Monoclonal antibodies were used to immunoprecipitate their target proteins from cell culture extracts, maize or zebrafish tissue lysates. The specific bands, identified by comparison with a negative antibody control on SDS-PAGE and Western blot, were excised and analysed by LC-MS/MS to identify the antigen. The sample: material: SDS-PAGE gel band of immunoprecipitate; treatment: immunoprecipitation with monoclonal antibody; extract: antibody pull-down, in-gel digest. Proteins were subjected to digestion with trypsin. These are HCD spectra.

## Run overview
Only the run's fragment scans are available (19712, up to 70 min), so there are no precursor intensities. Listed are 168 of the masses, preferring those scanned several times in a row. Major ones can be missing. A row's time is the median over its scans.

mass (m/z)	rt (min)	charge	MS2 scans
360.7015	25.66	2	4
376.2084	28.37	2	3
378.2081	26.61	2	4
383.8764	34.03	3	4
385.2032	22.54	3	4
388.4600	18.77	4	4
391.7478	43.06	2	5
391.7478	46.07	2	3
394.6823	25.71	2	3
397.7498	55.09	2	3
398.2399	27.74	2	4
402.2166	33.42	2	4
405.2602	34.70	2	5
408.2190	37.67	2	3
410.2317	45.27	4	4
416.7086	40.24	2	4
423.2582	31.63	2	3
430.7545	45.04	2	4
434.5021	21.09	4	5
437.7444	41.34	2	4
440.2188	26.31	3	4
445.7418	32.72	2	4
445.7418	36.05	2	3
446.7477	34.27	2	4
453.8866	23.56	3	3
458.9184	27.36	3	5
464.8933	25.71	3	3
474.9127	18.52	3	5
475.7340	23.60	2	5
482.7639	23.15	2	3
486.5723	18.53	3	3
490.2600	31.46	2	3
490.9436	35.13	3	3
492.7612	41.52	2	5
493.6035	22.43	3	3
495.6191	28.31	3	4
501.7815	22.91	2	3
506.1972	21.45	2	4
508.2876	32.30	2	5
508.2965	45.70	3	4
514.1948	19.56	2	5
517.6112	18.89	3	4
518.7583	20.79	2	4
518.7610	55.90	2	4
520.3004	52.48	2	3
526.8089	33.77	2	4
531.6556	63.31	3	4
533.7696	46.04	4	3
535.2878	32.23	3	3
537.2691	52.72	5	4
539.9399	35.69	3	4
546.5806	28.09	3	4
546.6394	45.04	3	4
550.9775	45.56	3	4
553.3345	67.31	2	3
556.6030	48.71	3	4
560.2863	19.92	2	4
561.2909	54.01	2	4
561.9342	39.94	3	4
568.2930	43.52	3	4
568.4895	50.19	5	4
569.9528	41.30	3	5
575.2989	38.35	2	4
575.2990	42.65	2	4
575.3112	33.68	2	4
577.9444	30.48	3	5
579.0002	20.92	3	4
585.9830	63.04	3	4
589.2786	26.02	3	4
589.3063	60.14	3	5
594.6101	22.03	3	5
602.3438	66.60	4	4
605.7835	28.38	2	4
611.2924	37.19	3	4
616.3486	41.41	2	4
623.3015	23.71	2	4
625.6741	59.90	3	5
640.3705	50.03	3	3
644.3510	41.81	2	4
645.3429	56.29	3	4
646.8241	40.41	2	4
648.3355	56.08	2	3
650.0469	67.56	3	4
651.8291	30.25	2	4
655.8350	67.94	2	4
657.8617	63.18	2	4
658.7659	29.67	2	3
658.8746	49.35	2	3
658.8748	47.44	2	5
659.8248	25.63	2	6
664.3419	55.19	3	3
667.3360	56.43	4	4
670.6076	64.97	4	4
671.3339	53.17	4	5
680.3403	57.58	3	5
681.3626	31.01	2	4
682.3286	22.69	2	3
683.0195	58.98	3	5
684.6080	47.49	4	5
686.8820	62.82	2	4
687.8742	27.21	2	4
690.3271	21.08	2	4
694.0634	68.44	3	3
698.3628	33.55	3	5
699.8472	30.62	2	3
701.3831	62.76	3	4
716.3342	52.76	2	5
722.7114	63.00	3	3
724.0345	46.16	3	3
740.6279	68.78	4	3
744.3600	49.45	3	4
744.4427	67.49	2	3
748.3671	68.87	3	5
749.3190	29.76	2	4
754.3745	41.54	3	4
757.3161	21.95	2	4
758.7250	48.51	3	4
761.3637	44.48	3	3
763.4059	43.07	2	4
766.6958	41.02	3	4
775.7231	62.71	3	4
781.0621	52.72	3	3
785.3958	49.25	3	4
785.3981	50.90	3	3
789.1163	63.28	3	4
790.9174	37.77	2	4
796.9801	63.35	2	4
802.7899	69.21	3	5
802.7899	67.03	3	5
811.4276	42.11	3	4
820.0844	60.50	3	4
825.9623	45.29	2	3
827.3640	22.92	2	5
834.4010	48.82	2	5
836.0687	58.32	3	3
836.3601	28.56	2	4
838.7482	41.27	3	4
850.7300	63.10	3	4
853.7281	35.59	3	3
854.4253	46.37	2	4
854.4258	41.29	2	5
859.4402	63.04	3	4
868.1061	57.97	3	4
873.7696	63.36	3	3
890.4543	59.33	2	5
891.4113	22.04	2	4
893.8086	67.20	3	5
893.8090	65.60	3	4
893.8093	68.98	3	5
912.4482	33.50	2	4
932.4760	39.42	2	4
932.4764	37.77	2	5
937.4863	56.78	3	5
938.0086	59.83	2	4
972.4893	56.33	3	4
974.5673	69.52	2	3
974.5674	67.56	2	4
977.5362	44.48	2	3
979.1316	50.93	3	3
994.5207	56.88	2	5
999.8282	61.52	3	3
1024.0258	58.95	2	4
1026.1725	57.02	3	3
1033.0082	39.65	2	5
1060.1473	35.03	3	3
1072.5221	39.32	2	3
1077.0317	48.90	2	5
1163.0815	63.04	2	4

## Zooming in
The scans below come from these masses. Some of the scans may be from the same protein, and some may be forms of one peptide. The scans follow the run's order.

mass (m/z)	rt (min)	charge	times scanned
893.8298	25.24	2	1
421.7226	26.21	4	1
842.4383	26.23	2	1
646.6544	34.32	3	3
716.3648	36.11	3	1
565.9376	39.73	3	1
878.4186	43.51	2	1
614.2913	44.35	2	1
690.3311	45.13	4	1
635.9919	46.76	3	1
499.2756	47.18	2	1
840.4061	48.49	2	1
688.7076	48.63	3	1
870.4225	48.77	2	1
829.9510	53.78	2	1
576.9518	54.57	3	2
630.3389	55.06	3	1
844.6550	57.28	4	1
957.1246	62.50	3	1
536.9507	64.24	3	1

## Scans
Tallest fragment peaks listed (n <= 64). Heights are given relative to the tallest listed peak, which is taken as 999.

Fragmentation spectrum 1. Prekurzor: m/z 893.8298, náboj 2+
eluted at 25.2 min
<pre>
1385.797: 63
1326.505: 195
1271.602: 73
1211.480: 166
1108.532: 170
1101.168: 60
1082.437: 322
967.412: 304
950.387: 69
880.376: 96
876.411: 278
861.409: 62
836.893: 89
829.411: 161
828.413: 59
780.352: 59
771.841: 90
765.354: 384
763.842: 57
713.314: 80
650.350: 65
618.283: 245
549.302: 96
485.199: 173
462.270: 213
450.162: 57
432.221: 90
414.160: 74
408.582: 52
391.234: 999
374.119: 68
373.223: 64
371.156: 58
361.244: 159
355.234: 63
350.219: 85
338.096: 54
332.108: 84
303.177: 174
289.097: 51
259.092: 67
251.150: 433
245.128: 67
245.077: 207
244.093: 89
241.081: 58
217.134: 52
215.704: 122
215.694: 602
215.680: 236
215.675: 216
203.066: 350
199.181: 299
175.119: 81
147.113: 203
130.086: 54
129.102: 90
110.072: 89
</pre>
Fragment annotation:
175.119 → y(1) +R
303.177 → y(2) +Q
432.221 → y(3) +E
618.283 → y(5) +GE
765.354 → y(6) +F
880.376 → y(7) +D
967.412 → y(8) +S
1082.437 → y(9) +D
1211.480 → y(10) +E
1326.505 → y(11) +D
203.066 → b(2) +SD
332.108 → b(3) +E
950.387 → y(8)-NH3
374.119 → internal-DEE
Match: SDEEDEDSDFGEEQR
Match probability: 0.99
Protein: Glycerol-3-phosphate acyltransferase 1, mitochondrial (GPAM, Q9HCL2, Homo sapiens)

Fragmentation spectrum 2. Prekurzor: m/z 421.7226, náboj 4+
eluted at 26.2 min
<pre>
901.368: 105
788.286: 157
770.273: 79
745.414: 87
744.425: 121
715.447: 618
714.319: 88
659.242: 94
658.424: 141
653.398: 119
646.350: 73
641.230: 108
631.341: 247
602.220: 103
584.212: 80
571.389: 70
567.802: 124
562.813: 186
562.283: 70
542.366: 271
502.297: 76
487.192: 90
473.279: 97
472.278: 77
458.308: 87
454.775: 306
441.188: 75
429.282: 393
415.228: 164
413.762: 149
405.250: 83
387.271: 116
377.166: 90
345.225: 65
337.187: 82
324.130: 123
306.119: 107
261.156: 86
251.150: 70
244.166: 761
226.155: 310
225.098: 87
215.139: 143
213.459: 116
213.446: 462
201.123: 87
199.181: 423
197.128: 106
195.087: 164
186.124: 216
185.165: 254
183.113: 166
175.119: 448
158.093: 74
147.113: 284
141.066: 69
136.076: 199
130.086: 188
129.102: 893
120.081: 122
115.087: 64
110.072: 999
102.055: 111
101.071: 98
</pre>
Fragment annotation:
147.113 → y(1) +K
244.166 → y(2) +P
429.282 → y(4) +GK
542.366 → y(5) +L
129.102 → y(1)-H2O
130.086 → y(1)-NH3
226.155 → y(2)-H2O
653.398 → y(6)-NH3
199.181 → a(2)
306.119 → internal-EGH-H2O
324.130 → internal-EGH
487.192 → internal-EGHY
101.071 → imm(Q)
102.055 → imm(E)
110.072 → imm(H)
136.076 → imm(Y)
Match: IIEGHYN[+0.9840]GEQLGKPK
Match probability: 0.85
Protein: Glycerol-3-phosphate acyltransferase 1, mitochondrial (GPAM, Q9HCL2, Homo sapiens)

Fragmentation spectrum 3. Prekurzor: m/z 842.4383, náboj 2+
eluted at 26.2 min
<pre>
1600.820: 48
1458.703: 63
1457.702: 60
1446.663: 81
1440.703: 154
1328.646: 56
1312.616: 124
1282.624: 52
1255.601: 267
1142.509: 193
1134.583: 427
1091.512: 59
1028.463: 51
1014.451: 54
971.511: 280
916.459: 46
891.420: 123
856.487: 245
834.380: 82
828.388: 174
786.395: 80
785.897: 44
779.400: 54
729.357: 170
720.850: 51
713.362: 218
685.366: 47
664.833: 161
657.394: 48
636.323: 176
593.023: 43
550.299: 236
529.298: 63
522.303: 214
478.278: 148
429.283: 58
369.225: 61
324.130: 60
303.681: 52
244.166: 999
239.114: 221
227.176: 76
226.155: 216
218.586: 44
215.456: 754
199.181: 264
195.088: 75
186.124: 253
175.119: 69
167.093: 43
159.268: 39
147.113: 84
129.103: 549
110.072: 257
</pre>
The same neutral mass as scan 2, at another charge and at about the same time. Shared peaks include that scan's y(1), y(2) and y(4).
Fragment annotation:
147.113 → y(1) +K
244.166 → y(2) +P
429.283 → y(4) +GK
856.487 → y(8)
971.511 → y(9) +N[+0.9840]
1134.583 → y(10) +Y
636.323 → y(11) 2+ +H
664.833 → y(12) 2+ +G
1457.702 → y(13) +E
729.357 → y(13) 2+
785.897 → y(14) 2+ +I
227.176 → b(2) +II
550.299 → b(5) +EGH
713.362 → b(6) +Y
828.388 → b(7) +N[+0.9840]
1014.451 → b(9) +GE
1142.509 → b(10) +Q
1255.601 → b(11) +L
1312.616 → b(12) +G
1440.703 → b(13) +K
129.103 → y(1)-H2O
226.155 → y(2)-H2O
199.181 → a(2)
522.303 → a(5)
685.366 → a(6)
167.093 → internal-GH-CO
186.124 → internal-GK
195.088 → internal-GH
324.130 → internal-EGH
110.072 → imm(H)
786.395 → y(14) 2+ 13C
1458.703 → y(13) 13C
Match: IIEGHYN[+0.9840]GEQLGKPK
Match probability: 0.99
Protein: Glycerol-3-phosphate acyltransferase 1, mitochondrial (GPAM, Q9HCL2, Homo sapiens)

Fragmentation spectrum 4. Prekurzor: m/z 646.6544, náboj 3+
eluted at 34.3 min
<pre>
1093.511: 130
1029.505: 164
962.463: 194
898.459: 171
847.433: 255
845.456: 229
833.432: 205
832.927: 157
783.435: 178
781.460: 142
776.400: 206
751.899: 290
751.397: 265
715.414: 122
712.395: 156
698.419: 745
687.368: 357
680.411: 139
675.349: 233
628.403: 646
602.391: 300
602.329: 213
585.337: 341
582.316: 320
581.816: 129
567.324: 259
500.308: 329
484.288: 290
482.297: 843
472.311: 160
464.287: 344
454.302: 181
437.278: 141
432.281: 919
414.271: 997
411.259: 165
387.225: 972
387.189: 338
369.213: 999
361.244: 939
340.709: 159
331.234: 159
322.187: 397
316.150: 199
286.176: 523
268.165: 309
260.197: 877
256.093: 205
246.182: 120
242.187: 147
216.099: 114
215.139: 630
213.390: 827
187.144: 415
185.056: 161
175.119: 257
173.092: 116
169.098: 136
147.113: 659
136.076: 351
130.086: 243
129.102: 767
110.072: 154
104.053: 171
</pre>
Fragment annotation:
147.113 → y(1) +K
246.182 → y(2) +V
414.271 → y(4) +PA
675.349 → y(6) +NM[+15.9949]
776.400 → y(7) +T
847.433 → y(8) +A
962.463 → y(9) +D
1093.511 → y(10) +M
484.288 → b(5)
585.337 → b(6) +T
698.419 → b(7) +L
845.456 → b(8) +M[+15.9949]
129.102 → y(1)-H2O
130.086 → y(1)-NH3
712.395 → y(7)-CH4SO
783.435 → y(8)-CH4SO
898.459 → y(9)-CH4SO
1029.505 → y(10)-CH4SO
169.098 → b(2)-NH3
567.324 → b(6)-H2O
680.411 → b(7)-H2O
340.709 → b(7)-H2O 2+
781.460 → b(8)-CH4SO
268.165 → internal-PAV
104.053 → imm(M)
Match: KGQAVTLM[+15.9949]MDATNM[+15.9949]PAVK
Match probability: 0.98
Protein: Squalene synthase (FDFT1, P37268, Homo sapiens)

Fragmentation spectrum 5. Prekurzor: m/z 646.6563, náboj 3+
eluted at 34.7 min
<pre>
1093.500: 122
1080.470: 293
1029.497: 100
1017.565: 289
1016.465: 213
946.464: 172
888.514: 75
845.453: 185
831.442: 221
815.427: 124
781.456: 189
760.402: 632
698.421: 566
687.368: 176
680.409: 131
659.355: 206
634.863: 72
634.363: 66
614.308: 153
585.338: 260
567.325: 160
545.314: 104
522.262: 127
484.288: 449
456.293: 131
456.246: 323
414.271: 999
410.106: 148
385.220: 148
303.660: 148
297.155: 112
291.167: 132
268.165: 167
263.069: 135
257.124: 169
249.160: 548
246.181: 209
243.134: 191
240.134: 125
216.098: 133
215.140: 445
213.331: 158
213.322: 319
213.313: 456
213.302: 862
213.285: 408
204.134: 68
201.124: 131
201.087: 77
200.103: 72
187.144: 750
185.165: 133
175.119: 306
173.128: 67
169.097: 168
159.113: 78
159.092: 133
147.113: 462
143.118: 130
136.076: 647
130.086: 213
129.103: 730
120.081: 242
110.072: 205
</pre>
Same precursor as scan 4 and at about the same time. A modification may sit on another residue here, which would move the fragments between the two sites. The peaks in common include that scan's b(5), b(6), b(7), b(8), y(1), y(2), y(4) and y(10).
Fragment annotation:
147.113 → y(1) +K
246.181 → y(2) +V
159.113 → y(3) 2+ +A
414.271 → y(4) +P
545.314 → y(5) +M
659.355 → y(6) +N
760.402 → y(7) +T
831.442 → y(8) +A
946.464 → y(9) +D
1093.500 → y(10) +M[+15.9949]
385.220 → b(4)
484.288 → b(5) +V
585.338 → b(6) +T
698.421 → b(7) +L
845.453 → b(8) +M[+15.9949]
129.103 → y(1)-H2O
130.086 → y(1)-NH3
169.097 → b(2)-NH3
297.155 → b(3)-NH3
567.325 → b(6)-H2O
680.409 → b(7)-H2O
781.456 → b(8)-CH4SO
456.293 → a(5)
257.124 → internal-GQA
268.165 → internal-PAV
410.106 → internal-M[+15.9949]M[+15.9949]D
Match: KGQAVTLM[+15.9949]M[+15.9949]DATNMPAVK
Match probability: 0.99
Protein: Squalene synthase (FDFT1, P37268, Homo sapiens)

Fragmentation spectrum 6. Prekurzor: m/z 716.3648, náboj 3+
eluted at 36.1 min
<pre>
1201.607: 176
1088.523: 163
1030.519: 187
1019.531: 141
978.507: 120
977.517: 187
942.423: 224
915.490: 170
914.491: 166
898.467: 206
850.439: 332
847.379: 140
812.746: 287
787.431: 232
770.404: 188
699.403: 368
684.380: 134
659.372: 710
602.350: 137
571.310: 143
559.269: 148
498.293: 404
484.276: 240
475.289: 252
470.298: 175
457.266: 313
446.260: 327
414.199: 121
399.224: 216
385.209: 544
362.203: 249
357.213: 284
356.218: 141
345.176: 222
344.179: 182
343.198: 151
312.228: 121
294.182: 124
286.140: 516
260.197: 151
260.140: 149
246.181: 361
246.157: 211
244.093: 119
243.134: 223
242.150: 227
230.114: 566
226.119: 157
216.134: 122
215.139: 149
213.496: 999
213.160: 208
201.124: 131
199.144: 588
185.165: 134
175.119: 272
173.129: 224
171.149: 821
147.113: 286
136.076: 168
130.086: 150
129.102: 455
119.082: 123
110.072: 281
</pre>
Fragment annotation:
147.113 → y(1) +K
246.181 → y(2) +V
446.260 → y(4) +AE
602.350 → y(6) +GV
659.372 → y(7) +G
787.431 → y(8) +Q
1030.519 → y(10) +DQ
199.144 → b(2) +VV
312.228 → b(3) +L
484.276 → b(5) +GD
571.310 → b(6) +S
129.102 → y(1)-H2O
130.086 → y(1)-NH3
357.213 → y(3)-H2O
770.404 → y(8)-NH3
898.467 → y(9)-NH3
171.149 → a(2)
286.140 → internal-LGD
345.176 → internal-VSTG
385.209 → internal-VLGD
399.224 → internal-VAEV
Match: VVLGDSVSTGTTDQQGGVAEVK
Match probability: 0.99
Protein: Guided entry of tail-anchored proteins factor CAMLG (CAMLG, P49069, Homo sapiens)

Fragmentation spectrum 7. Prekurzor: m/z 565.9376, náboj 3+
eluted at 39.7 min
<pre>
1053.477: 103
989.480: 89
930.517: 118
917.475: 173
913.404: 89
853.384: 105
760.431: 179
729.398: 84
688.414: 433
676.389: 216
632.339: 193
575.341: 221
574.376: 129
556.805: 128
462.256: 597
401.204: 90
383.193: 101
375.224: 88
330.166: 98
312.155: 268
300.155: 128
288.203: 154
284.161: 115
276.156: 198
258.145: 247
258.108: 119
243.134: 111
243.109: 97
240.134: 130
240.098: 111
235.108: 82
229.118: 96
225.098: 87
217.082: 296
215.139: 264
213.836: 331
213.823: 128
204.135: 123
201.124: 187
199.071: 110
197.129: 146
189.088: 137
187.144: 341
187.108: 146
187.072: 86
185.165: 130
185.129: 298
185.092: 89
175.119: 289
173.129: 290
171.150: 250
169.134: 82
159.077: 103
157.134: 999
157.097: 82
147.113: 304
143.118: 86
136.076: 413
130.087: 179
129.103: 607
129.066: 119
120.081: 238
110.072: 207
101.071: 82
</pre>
Fragment annotation:
147.113 → y(1) +K
276.156 → y(2) +E
375.224 → y(3) +V
462.256 → y(4) +S
575.341 → y(5) +I
676.389 → y(6) +T
1053.477 → y(9) +DDM[+15.9949]
185.129 → b(2) +AL
300.155 → b(3) +D
401.204 → b(4) +T
129.103 → y(1)-H2O
130.087 → y(1)-NH3
258.145 → y(2)-H2O
989.480 → y(9)-CH4SO
383.193 → b(4)-H2O
157.134 → a(2)
312.155 → internal-LDT-H2O
330.166 → internal-LDT
Match: ALDTLEDDM[+15.9949]TISVEK
Match probability: 0.99
Protein: Squalene synthase (FDFT1, P37268, Homo sapiens)

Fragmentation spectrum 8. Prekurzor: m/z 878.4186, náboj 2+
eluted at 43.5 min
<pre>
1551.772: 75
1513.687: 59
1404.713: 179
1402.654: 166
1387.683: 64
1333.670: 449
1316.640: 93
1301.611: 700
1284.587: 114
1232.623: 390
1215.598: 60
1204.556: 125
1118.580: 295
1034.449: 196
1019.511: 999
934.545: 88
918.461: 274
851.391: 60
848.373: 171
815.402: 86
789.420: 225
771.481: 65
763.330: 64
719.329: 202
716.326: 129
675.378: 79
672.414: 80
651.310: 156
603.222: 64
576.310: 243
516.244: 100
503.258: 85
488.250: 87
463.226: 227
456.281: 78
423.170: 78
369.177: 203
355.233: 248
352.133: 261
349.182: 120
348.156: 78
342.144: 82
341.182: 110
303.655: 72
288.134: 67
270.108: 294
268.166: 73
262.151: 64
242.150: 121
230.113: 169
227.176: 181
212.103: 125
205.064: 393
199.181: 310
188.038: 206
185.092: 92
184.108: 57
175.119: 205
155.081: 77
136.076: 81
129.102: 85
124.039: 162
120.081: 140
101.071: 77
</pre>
Fragment annotation:
175.119 → y(1) +R
262.151 → y(2) +S
349.182 → y(3) +S
463.226 → y(4) +N
576.310 → y(5) +L
675.378 → y(6) +V
789.420 → y(7) +N
918.461 → y(8) +E
1019.511 → y(9) +T
1118.580 → y(10) +V
1232.623 → y(11) +N
1333.670 → y(12) +T
1404.713 → y(13) +A
1551.772 → y(14) +F
205.064 → b(2) +GM[+15.9949]
352.133 → b(3) +F
423.170 → b(4) +A
1215.598 → y(11)-NH3
1316.640 → y(12)-NH3
1387.683 → y(13)-NH3
288.134 → b(3)-CH4SO
120.081 → imm(F)
Match: GM[+15.9949]FATNVTENVLNSSR
Match probability: 0.99
Protein: Glycerol-3-phosphate acyltransferase 1, mitochondrial (GPAM, Q9HCL2, Homo sapiens)
Likely co-fragmented peptide: IIQTPGLWESENQNK (2+), giving b(2) 227.176, b(3) 355.233, b(4) 456.281, y(4) 503.258, y(6) 719.329, y(7) 848.373, y(8) 1034.449, y(10) 1204.556, y(11) 1301.611, y(12) 1402.654

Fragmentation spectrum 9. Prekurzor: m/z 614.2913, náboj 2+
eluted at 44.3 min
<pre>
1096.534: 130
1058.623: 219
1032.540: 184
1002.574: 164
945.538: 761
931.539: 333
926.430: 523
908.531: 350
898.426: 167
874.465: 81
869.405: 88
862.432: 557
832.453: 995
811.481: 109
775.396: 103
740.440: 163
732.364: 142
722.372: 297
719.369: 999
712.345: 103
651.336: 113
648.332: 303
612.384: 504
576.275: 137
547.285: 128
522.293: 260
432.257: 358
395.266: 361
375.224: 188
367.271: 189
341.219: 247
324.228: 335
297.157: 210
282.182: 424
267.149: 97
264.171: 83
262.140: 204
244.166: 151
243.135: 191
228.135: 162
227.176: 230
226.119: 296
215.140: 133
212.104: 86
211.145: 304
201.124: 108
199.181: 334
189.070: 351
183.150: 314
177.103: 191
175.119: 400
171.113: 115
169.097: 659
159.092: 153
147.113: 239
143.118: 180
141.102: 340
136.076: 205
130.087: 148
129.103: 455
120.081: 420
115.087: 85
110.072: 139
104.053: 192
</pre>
Fragment annotation:
147.113 → y(1) +K
262.140 → y(2) +D
375.224 → y(3) +L
522.293 → y(4) +F
651.336 → y(5) +E
722.372 → y(6) +A
869.405 → y(7) +M[+15.9949]
926.430 → y(8) +G
1096.534 → y(10) +GI
189.070 → b(2) +MG
129.103 → y(1)-H2O
130.087 → y(1)-NH3
862.432 → y(8)-CH4SO
1032.540 → y(10)-CH4SO
104.053 → imm(M)
120.081 → imm(F)
Match: MGIGM[+15.9949]AEFLDK
Match probability: 0.99
Protein: Squalene synthase (FDFT1, P37268, Homo sapiens)
Likely co-fragmented peptide: APILIATDVASR (2+), giving b(2) 169.097, y(1) 175.119, b(3) 282.182, b(4) 395.266, y(4) 432.257, y(5) 547.285, y(6) 648.332, y(7) 719.369, y(8) 832.453, y(9) 945.538, y(10) 1058.623

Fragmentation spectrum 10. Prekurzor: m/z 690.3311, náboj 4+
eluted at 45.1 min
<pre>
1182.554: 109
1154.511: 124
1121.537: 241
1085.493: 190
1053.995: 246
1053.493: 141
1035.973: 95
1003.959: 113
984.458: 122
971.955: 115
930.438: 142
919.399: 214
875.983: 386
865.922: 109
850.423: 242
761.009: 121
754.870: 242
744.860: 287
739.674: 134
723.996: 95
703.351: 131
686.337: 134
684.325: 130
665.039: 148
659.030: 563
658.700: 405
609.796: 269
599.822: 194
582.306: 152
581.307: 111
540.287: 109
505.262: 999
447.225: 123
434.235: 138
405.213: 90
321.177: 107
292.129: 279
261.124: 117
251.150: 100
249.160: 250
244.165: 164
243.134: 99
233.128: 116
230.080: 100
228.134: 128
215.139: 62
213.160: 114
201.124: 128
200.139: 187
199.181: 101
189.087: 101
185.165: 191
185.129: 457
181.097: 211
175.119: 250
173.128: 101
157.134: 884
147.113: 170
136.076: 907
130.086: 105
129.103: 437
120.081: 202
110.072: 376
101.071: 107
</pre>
Fragment annotation:
147.113 → y(1) +K
321.177 → y(3) +SS
505.262 → y(5) +PS
919.399 → y(9)
744.860 → y(13) 2+
865.922 → y(15) 2+ +EI
930.438 → y(16) 2+ +E
1003.959 → y(17) 2+ +M[+15.9949]
1085.493 → y(18) 2+ +Y
723.996 → y(18) 3+
185.129 → b(2) +AI
129.103 → y(1)-H2O
130.086 → y(1)-NH3
971.955 → y(17)-CH4SO 2+
1053.493 → y(18)-CH4SO 2+
157.134 → a(2)
405.213 → internal-IYQ
101.071 → imm(Q)
110.072 → imm(H)
136.076 → imm(Y)
1053.995 → y(18)-CH4SO 2+ 13C
Match: AIIYQYM[+15.9949]EEIYHRIPDSDPSSSK
Match probability: 0.90
Protein: Squalene synthase (FDFT1, P37268, Homo sapiens)

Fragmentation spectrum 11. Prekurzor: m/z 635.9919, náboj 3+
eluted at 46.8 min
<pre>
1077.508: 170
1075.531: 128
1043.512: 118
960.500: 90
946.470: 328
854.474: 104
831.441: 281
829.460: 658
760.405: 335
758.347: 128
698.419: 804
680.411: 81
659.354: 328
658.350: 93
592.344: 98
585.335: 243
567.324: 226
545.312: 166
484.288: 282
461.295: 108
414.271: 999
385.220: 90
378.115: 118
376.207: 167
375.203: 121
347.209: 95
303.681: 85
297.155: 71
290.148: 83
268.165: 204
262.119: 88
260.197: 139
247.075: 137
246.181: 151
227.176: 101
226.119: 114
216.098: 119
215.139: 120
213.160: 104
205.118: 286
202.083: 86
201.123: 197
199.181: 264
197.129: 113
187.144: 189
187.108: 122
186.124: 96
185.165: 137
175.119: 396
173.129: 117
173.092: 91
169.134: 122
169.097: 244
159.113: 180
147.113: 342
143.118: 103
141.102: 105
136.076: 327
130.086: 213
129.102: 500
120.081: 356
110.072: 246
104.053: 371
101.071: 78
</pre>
Against scan 4, this peptide measures about 31.99 Da lighter. The peaks in common include that scan's b(5), b(6), b(7), y(1), y(2) and y(4).
Fragment annotation:
147.113 → y(1) +K
246.181 → y(2) +V
159.113 → y(3) 2+ +A
414.271 → y(4) +P
545.312 → y(5) +M
659.354 → y(6) +N
760.405 → y(7) +T
831.441 → y(8) +A
946.470 → y(9) +D
1077.508 → y(10) +M
186.124 → b(2) +KG
385.220 → b(4) +QA
484.288 → b(5) +V
585.335 → b(6) +T
698.419 → b(7) +L
829.460 → b(8) +M
960.500 → b(9) +M
1075.531 → b(10) +D
129.102 → y(1)-H2O
130.086 → y(1)-NH3
169.097 → b(2)-NH3
297.155 → b(3)-NH3
567.324 → b(6)-H2O
680.411 → b(7)-H2O
173.092 → internal-AT
173.129 → internal-VT-CO
187.144 → internal-TL-CO
197.129 → internal-TL-H2O
201.123 → internal-VT
215.139 → internal-TL
216.098 → internal-TN
247.075 → internal-MD
268.165 → internal-PAV
378.115 → internal-MMD
101.071 → imm(Q)
104.053 → imm(M)
Match: KGQAVTLMMDATNMPAVK
Match probability: 0.99
Protein: Squalene synthase (FDFT1, P37268, Homo sapiens)

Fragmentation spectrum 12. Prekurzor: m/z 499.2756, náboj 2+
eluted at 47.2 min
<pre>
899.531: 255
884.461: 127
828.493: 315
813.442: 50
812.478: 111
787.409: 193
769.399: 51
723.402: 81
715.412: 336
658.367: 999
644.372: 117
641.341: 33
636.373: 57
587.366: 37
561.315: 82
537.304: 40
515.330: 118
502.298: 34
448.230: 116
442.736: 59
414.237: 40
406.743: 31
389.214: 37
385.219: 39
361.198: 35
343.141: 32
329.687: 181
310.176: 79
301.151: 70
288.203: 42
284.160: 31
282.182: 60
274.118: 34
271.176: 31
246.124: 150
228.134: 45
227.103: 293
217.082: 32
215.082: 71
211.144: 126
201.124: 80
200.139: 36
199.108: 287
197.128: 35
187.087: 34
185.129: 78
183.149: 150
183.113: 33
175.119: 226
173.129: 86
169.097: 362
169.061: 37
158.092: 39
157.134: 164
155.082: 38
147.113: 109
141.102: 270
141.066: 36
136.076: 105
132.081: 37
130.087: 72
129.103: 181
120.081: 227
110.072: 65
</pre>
Fragment annotation:
175.119 → y(1) +R
361.198 → y(2) +W
448.230 → y(3) +S
561.315 → y(4) +L
658.367 → y(5) +P
329.687 → y(5) 2+
787.409 → y(6) +E
884.461 → y(7) +P
442.736 → y(7) 2+
211.144 → b(2) +LP
158.092 → y(1)-NH3
641.341 → y(5)-NH3
769.399 → y(6)-H2O
183.149 → a(2)
Match: LPEPLSWR
Match probability: 0.99
Protein: Glycerol-3-phosphate acyltransferase 1, mitochondrial (GPAM, Q9HCL2, Homo sapiens)

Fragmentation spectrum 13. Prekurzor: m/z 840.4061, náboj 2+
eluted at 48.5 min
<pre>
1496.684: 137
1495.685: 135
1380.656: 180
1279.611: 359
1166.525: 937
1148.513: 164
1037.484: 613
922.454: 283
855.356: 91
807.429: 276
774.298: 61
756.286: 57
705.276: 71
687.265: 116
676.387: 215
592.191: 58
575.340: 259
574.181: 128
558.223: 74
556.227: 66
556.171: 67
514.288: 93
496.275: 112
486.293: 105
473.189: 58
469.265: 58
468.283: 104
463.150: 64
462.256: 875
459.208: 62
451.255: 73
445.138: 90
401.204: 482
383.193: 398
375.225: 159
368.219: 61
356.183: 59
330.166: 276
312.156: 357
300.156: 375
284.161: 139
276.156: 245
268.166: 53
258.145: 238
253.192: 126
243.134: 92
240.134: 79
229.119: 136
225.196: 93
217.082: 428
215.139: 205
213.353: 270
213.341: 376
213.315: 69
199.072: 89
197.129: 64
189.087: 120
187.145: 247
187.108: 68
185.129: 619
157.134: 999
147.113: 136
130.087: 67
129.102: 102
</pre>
Compared with scan 7, this peptide measures about 15.99 Da lighter. Shared peaks include that scan's b(3), b(4), y(1), y(2), y(3), y(4), y(5) and y(6). Shifted by that mass: scan 7's y(9) to 1037.484.
Fragment annotation:
147.113 → y(1) +K
276.156 → y(2) +E
375.225 → y(3) +V
462.256 → y(4) +S
575.340 → y(5) +I
676.387 → y(6) +T
807.429 → y(7) +M
922.454 → y(8) +D
1037.484 → y(9) +D
1166.525 → y(10) +E
1279.611 → y(11) +L
1380.656 → y(12) +T
1495.685 → y(13) +D
185.129 → b(2) +AL
300.156 → b(3) +D
401.204 → b(4) +T
514.288 → b(5) +L
129.102 → y(1)-H2O
130.087 → y(1)-NH3
258.145 → y(2)-H2O
1148.513 → y(10)-H2O
383.193 → b(4)-H2O
496.275 → b(5)-H2O
157.134 → a(2)
486.293 → a(5)
187.108 → internal-SV
187.145 → internal-TL-CO
189.087 → internal-DT-CO
197.129 → internal-TL-H2O
199.072 → internal-DT-H2O
215.139 → internal-TL
217.082 → internal-DT
229.119 → internal-LD
243.134 → internal-LE
312.156 → internal-LDT-H2O
330.166 → internal-LDT
459.208 → internal-DTLE
463.150 → internal-DDMT
473.189 → internal-LEDD
1496.684 → y(13) 13C
Match: ALDTLEDDMTISVEK
Match probability: 0.99
Protein: Squalene synthase (FDFT1, P37268, Homo sapiens)

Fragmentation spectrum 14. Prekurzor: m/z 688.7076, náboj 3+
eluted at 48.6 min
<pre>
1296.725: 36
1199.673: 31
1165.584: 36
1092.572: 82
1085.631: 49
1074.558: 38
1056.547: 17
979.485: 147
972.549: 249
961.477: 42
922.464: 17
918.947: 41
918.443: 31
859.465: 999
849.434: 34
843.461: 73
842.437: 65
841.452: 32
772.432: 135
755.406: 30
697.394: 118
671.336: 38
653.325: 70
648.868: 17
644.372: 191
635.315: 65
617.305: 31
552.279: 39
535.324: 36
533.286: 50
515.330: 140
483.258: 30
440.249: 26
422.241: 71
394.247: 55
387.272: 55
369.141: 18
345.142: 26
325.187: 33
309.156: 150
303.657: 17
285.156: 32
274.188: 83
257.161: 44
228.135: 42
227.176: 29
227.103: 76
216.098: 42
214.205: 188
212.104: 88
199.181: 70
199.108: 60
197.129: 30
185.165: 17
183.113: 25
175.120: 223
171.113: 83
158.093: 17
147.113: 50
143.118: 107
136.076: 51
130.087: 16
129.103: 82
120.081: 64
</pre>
Fragment annotation:
175.120 → y(1) +R
274.188 → y(2) +V
387.272 → y(3) +L
515.330 → y(4) +Q
644.372 → y(5) +E
772.432 → y(6) +Q
859.465 → y(7) +S
972.549 → y(8) +I
1085.631 → y(9) +L
1199.673 → y(10) +N
1296.725 → y(11) +P
648.868 → y(11) 2+
697.394 → y(12) 2+ +P
171.113 → b(2) +GL
228.135 → b(3) +G
285.156 → b(4) +G
483.258 → b(6) +PT
671.336 → b(8) +ST
979.485 → b(11) +PPN
1092.572 → b(12) +L
158.093 → y(1)-NH3
257.161 → y(2)-NH3
755.406 → y(6)-NH3
841.452 → y(7)-H2O
842.437 → y(7)-NH3
552.279 → b(7)-H2O
653.325 → b(8)-H2O
961.477 → b(11)-H2O
1074.558 → b(12)-H2O
143.118 → a(2)
199.108 → internal-PT
199.181 → internal-LI-CO
212.104 → internal-PN
216.098 → internal-SQ
227.176 → internal-LI
309.156 → internal-PPN
325.187 → internal-PNL
345.142 → internal-SQE
422.241 → internal-PPNL
535.324 → internal-PPNLI
Match: GLGGPTSTPPNLISQEQLVR
Match probability: 0.99
Protein: Glycerol-3-phosphate acyltransferase 1, mitochondrial (GPAM, Q9HCL2, Homo sapiens)

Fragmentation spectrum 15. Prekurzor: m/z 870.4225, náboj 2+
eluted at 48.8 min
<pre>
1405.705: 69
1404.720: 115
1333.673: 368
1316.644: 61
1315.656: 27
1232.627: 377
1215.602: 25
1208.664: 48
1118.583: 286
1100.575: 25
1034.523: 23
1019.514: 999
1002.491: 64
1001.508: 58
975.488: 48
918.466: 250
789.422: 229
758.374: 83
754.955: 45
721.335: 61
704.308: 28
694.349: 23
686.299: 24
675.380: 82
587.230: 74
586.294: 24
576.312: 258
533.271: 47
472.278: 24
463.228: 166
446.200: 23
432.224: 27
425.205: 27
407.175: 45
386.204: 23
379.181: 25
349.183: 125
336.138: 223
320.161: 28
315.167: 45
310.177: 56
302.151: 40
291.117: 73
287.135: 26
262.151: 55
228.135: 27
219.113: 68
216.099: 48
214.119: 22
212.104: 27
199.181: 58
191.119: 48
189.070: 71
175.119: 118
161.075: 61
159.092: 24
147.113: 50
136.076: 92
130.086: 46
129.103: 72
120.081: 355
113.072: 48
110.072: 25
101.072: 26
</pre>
Relative to scan 8, the neutral mass is about 15.99 Da lighter. The peaks in common include that scan's y(6), y(7), y(8), y(9), y(10), y(11), y(12) and y(13). Shifted by that mass: that scan's b(2) to 189.070, b(3) to 336.138, b(4) to 407.175.
Fragment annotation:
175.119 → y(1) +R
262.151 → y(2) +S
349.183 → y(3) +S
463.228 → y(4) +N
576.312 → y(5) +L
675.380 → y(6) +V
789.422 → y(7) +N
918.466 → y(8) +E
1019.514 → y(9) +T
1118.583 → y(10) +V
1232.627 → y(11) +N
1333.673 → y(12) +T
1404.720 → y(13) +A
189.070 → b(2) +GM
336.138 → b(3) +F
407.175 → b(4) +A
721.335 → b(7) +TNV
446.200 → y(4)-NH3
1001.508 → y(9)-H2O
1002.491 → y(9)-NH3
1100.575 → y(10)-H2O
1215.602 → y(11)-NH3
1315.656 → y(12)-H2O
1316.644 → y(12)-NH3
694.349 → y(13)-NH3 2+
704.308 → b(7)-NH3
161.075 → a(2)
379.181 → a(4)
191.119 → internal-FA-CO
214.119 → internal-NV
216.099 → internal-TN
219.113 → internal-FA
228.135 → internal-LN
287.135 → internal-ATN
302.151 → internal-FAT-H2O
315.167 → internal-TNV
320.161 → internal-FAT
386.204 → internal-ATNV
120.081 → imm(F)
Match: GMFATNVTENVLNSSR
Match probability: 0.99
Protein: Glycerol-3-phosphate acyltransferase 1, mitochondrial (GPAM, Q9HCL2, Homo sapiens)

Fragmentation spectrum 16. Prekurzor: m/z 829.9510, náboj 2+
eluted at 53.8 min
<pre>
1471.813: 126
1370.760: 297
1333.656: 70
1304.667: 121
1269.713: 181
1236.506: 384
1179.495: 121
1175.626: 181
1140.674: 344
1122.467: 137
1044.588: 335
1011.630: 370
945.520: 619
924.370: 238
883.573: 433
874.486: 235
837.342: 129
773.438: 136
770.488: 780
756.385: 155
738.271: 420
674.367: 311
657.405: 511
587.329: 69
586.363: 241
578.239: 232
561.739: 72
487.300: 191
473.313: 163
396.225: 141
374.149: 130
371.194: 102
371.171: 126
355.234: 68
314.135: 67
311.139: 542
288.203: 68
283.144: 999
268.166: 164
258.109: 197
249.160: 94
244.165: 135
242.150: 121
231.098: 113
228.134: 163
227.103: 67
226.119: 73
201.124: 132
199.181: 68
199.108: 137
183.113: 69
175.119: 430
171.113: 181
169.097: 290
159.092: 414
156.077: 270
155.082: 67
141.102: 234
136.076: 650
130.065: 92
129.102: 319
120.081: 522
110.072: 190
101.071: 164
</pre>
Fragment annotation:
175.119 → y(1) +R
288.203 → y(2) +I
587.329 → y(5) +PAM
674.367 → y(6) +S
773.438 → y(7) +V
874.486 → y(8) +T
945.520 → y(9) +A
1044.588 → y(10) +V
1175.626 → y(11) +M
1304.667 → y(12) +E
355.234 → b(3) +ILQ
199.181 → a(2)
101.071 → imm(Q)
Match: ILQEMVATVSPAMIR
Match probability: 0.99
Protein: Glycerol-3-phosphate acyltransferase 1, mitochondrial (GPAM, Q9HCL2, Homo sapiens)
Likely co-fragmented peptide: WTTEEQLLAVQAIR (2+), giving y(4) 487.300, y(6) 657.405, y(7) 770.488, y(8) 883.573, y(9) 1011.630, y(10) 1140.674, y(11) 1269.713, y(12) 1370.760, y(13) 1471.813

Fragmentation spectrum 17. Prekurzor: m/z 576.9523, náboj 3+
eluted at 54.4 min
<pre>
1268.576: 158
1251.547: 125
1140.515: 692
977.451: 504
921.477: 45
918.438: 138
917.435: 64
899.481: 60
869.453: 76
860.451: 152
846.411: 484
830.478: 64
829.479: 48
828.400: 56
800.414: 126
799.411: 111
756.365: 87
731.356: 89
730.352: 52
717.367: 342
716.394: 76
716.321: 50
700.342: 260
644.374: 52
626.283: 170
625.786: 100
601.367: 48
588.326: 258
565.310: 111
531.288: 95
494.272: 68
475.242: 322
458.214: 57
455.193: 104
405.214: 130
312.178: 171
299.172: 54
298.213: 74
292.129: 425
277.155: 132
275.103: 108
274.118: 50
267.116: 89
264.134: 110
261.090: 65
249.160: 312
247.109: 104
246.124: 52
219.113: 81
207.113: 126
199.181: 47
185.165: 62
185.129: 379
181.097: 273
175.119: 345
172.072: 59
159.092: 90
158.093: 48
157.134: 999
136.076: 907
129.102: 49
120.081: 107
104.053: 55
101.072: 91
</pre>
Fragment annotation:
175.119 → y(1) +R
312.178 → y(2) +H
475.242 → y(3) +Y
588.326 → y(4) +I
717.367 → y(5) +E
846.411 → y(6) +E
977.451 → y(7) +M
1140.515 → y(8) +Y
1268.576 → y(9) +Q
716.321 → y(10) 2+ +Y
185.129 → b(2) +AI
298.213 → b(3) +I
158.093 → y(1)-NH3
458.214 → y(3)-NH3
700.342 → y(5)-NH3
828.400 → y(6)-H2O
1251.547 → y(9)-NH3
625.786 → y(9)-H2O 2+
626.283 → y(9)-NH3 2+
157.134 → a(2)
249.160 → internal-IY-CO
261.090 → internal-ME
264.134 → internal-YQ-CO
277.155 → internal-IY
292.129 → internal-YQ
405.214 → internal-IYQ
455.193 → internal-YQY
101.072 → imm(Q)
104.053 → imm(M)
136.076 → imm(Y)
Match: AIIYQYMEEIYHR
Match probability: 0.99
Protein: Squalene synthase (FDFT1, P37268, Homo sapiens)

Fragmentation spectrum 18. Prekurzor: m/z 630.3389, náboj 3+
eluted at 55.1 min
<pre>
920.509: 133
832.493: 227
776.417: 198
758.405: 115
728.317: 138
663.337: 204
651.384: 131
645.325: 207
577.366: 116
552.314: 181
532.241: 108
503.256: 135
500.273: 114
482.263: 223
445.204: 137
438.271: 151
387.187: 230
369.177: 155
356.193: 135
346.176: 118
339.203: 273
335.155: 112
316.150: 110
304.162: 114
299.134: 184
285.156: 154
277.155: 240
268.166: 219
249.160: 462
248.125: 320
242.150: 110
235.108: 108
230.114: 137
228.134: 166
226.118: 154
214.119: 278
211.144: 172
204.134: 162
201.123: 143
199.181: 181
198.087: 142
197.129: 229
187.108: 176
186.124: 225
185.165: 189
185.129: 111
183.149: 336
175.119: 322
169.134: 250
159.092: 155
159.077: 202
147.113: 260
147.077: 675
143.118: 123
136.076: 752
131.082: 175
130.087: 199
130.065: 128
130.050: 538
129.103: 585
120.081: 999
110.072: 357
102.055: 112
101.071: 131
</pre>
Fragment annotation:
147.077 → y(1) +Q
248.125 → y(2) +T
335.155 → y(3) +S
277.155 → b(2) +IY
663.337 → b(6)
776.417 → b(7) +L
130.050 → y(1)-NH3
230.114 → y(2)-H2O
445.204 → y(4)-H2O
346.176 → b(3)-H2O
645.325 → b(6)-H2O
758.405 → b(7)-H2O
249.160 → a(2)
242.150 → internal-VAA
268.166 → internal-PVA
285.156 → internal-AVN
316.150 → internal-SVE
339.203 → internal-PVAA
356.193 → internal-AAVN
387.187 → internal-SVEA
438.271 → internal-PVAAV
552.314 → internal-PVAAVN
101.071 → imm(Q)
102.055 → imm(E)
136.076 → imm(Y)
Match: IYSVEALPVAAVNVQSTQ
Match probability: 0.90
Protein: FAST kinase domain-containing protein 2, mitochondrial (FASTKD2, Q9NYY8, Homo sapiens)

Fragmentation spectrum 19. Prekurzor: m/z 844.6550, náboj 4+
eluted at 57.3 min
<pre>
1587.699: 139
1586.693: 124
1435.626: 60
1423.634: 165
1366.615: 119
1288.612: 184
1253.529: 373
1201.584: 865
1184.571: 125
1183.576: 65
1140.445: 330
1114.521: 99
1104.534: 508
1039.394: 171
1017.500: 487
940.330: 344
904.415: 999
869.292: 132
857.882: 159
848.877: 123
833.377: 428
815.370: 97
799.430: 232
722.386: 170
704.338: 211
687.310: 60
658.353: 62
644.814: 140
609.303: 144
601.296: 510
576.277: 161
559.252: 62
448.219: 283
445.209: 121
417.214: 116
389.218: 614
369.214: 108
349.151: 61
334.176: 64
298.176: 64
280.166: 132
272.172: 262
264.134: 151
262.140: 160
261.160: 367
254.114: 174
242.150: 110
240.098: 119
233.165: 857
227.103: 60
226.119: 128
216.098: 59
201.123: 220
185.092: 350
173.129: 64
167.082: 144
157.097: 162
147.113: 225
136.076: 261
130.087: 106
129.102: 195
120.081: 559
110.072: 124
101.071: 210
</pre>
Fragment annotation:
147.113 → y(1) +K
262.140 → y(2) +D
448.219 → y(3) +W
576.277 → y(4) +Q
704.338 → y(5) +Q
833.377 → y(6) +E
904.415 → y(7) +A
1017.500 → y(8) +L
1104.534 → y(9) +S
1201.584 → y(10) +P
601.296 → y(10) 2+
1288.612 → y(11) +S
644.814 → y(11) 2+
261.160 → b(2) +FI
389.218 → b(3) +Q
609.303 → b(5) +YG
722.386 → b(6) +I
129.102 → y(1)-H2O
130.087 → y(1)-NH3
216.098 → y(3)-NH3 2+
559.252 → y(4)-NH3
687.310 → y(5)-NH3
815.370 → y(6)-H2O
1183.576 → y(10)-H2O
233.165 → a(2)
157.097 → internal-SP-CO
167.082 → internal-SP-H2O
173.129 → internal-TV-CO
185.092 → internal-SP
201.123 → internal-TV
242.150 → internal-IQ
280.166 → internal-ISP-H2O
298.176 → internal-ISP
334.176 → internal-YGI
349.151 → internal-QYG
369.214 → internal-PSLA
101.071 → imm(Q)
110.072 → imm(H)
120.081 → imm(F)
136.076 → imm(Y)
Match: FIQYGILTVAEHDDQEDISPSLAEQQWDK
Match probability: 0.99
Protein: Glycerol-3-phosphate acyltransferase 1, mitochondrial (GPAM, Q9HCL2, Homo sapiens)

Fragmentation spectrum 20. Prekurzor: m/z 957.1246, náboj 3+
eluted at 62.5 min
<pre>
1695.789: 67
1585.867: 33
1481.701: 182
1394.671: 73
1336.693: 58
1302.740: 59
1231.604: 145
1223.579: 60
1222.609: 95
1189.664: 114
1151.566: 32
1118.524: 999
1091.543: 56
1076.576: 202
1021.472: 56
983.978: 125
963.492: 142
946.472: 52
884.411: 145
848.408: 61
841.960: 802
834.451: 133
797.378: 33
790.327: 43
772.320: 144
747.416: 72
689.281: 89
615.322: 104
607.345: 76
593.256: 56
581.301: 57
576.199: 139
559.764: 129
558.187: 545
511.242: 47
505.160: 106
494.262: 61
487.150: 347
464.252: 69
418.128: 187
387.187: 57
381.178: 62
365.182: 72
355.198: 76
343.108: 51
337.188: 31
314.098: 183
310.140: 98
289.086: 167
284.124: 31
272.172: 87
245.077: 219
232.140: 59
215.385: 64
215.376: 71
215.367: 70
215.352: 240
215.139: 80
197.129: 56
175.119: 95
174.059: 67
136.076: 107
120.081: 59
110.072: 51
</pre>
Fragment annotation:
175.119 → y(1) +R
232.140 → y(2) +G
581.301 → y(5) +YSV
797.378 → y(7) +SE
884.411 → y(8) +S
1021.472 → y(9) +H
511.242 → y(9) 2+
1118.524 → y(10) +P
559.764 → y(10) 2+
1231.604 → y(11) +L
1394.671 → y(12) +Y
1481.701 → y(13) +S
1695.789 → y(15) +DV
848.408 → y(15) 2+
983.978 → y(18) 2+ +GTI
174.059 → b(1) +[+42.0106]-M
289.086 → b(2) +D
418.128 → b(3) +E
505.160 → b(4) +S
576.199 → b(5) +A
689.281 → b(6) +L
790.327 → b(7) +T
946.472 → y(17)-H2O 2+
487.150 → b(4)-H2O
558.187 → b(5)-H2O
772.320 → b(7)-H2O
197.129 → internal-LT-H2O
215.139 → internal-LT
245.077 → internal-DE
387.187 → internal-GTID
110.072 → imm(H)
136.076 → imm(Y)
Match: [+42.0106]-MDESALTLGTIDVSYLPHSSEYSVGR
Match probability: 0.99
Protein: Glycerol-3-phosphate acyltransferase 1, mitochondrial (GPAM, Q9HCL2, Homo sapiens)

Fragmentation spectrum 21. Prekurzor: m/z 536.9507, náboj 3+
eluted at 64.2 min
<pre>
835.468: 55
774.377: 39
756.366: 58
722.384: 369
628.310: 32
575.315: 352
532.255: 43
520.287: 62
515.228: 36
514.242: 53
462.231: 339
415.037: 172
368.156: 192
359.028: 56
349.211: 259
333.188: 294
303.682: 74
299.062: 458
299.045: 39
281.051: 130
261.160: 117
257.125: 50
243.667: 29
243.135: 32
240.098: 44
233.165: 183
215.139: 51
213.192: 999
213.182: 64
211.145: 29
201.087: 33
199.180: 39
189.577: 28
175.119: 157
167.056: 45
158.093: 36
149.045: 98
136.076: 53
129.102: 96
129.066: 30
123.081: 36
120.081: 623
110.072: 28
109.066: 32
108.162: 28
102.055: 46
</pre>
Fragment annotation:
175.119 → y(1) +R
333.188 → y(3) +GT
462.231 → y(4) +E
575.315 → y(5) +L
722.384 → y(6) +F
835.468 → y(7) +I
257.125 → b(2) +QQ
532.255 → b(4) +QF
774.377 → b(6) +LE
158.093 → y(1)-NH3
240.098 → b(2)-NH3
368.156 → b(3)-NH3
514.242 → b(4)-H2O
515.228 → b(4)-NH3
628.310 → b(5)-NH3
756.366 → b(6)-H2O
215.139 → internal-LE-CO
233.165 → internal-FL-CO
243.135 → internal-LE
261.160 → internal-FL
102.055 → imm(E)
120.081 → imm(F)
Match: QQQFLEIFLEGTR
Match probability: 0.99
Protein: Glycerol-3-phosphate acyltransferase 1, mitochondrial (GPAM, Q9HCL2, Homo sapiens)

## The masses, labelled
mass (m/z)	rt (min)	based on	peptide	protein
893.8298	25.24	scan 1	SDEEDEDSDFGEEQR	GPAM
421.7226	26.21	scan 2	IIEGHYN[+0.9840]GEQLGKPK	GPAM
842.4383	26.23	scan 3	IIEGHYN[+0.9840]GEQLGKPK	GPAM
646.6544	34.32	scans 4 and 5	KGQAVTLM[+15.9949]M[+15.9949]DATNMPAVK	FDFT1
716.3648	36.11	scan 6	VVLGDSVSTGTTDQQGGVAEVK	CAMLG
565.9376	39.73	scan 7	ALDTLEDDM[+15.9949]TISVEK	FDFT1
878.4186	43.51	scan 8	GM[+15.9949]FATNVTENVLNSSR	GPAM
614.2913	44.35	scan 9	MGIGM[+15.9949]AEFLDK	FDFT1
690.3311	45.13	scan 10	AIIYQYM[+15.9949]EEIYHRIPDSDPSSSK	FDFT1
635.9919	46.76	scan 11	KGQAVTLMMDATNMPAVK	FDFT1
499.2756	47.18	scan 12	LPEPLSWR	GPAM
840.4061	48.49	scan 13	ALDTLEDDMTISVEK	FDFT1
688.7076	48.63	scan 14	GLGGPTSTPPNLISQEQLVR	GPAM
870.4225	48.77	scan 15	GMFATNVTENVLNSSR	GPAM
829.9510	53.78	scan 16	ILQEMVATVSPAMIR	GPAM
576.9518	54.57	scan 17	AIIYQYMEEIYHR	FDFT1
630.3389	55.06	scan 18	IYSVEALPVAAVNVQSTQ	FASTKD2
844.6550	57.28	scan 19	FIQYGILTVAEHDDQEDISPSLAEQQWDK	GPAM
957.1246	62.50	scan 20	[+42.0106]-MDESALTLGTIDVSYLPHSSEYSVGR	GPAM
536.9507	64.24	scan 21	QQQFLEIFLEGTR	GPAM

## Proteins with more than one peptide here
- Scans 1, 2, 3, 8, 12, 14, 15, 16, 19, 20 and 21: 9 peptides of Glycerol-3-phosphate acyltransferase 1, mitochondrial (GPAM, Q9HCL2, Homo sapiens). These scans cover residues 1-26, 123-138, 173-187, 306-318, 359-373, 598-617, 650-678 and 680-702 of its 828 residues.
- Scans 4, 5, 7, 9, 10, 11, 13 and 17: 5 peptides of Squalene synthase (FDFT1, P37268, Homo sapiens). These scans cover residues 78-92, 150-160 and 318-358 of its 417 residues.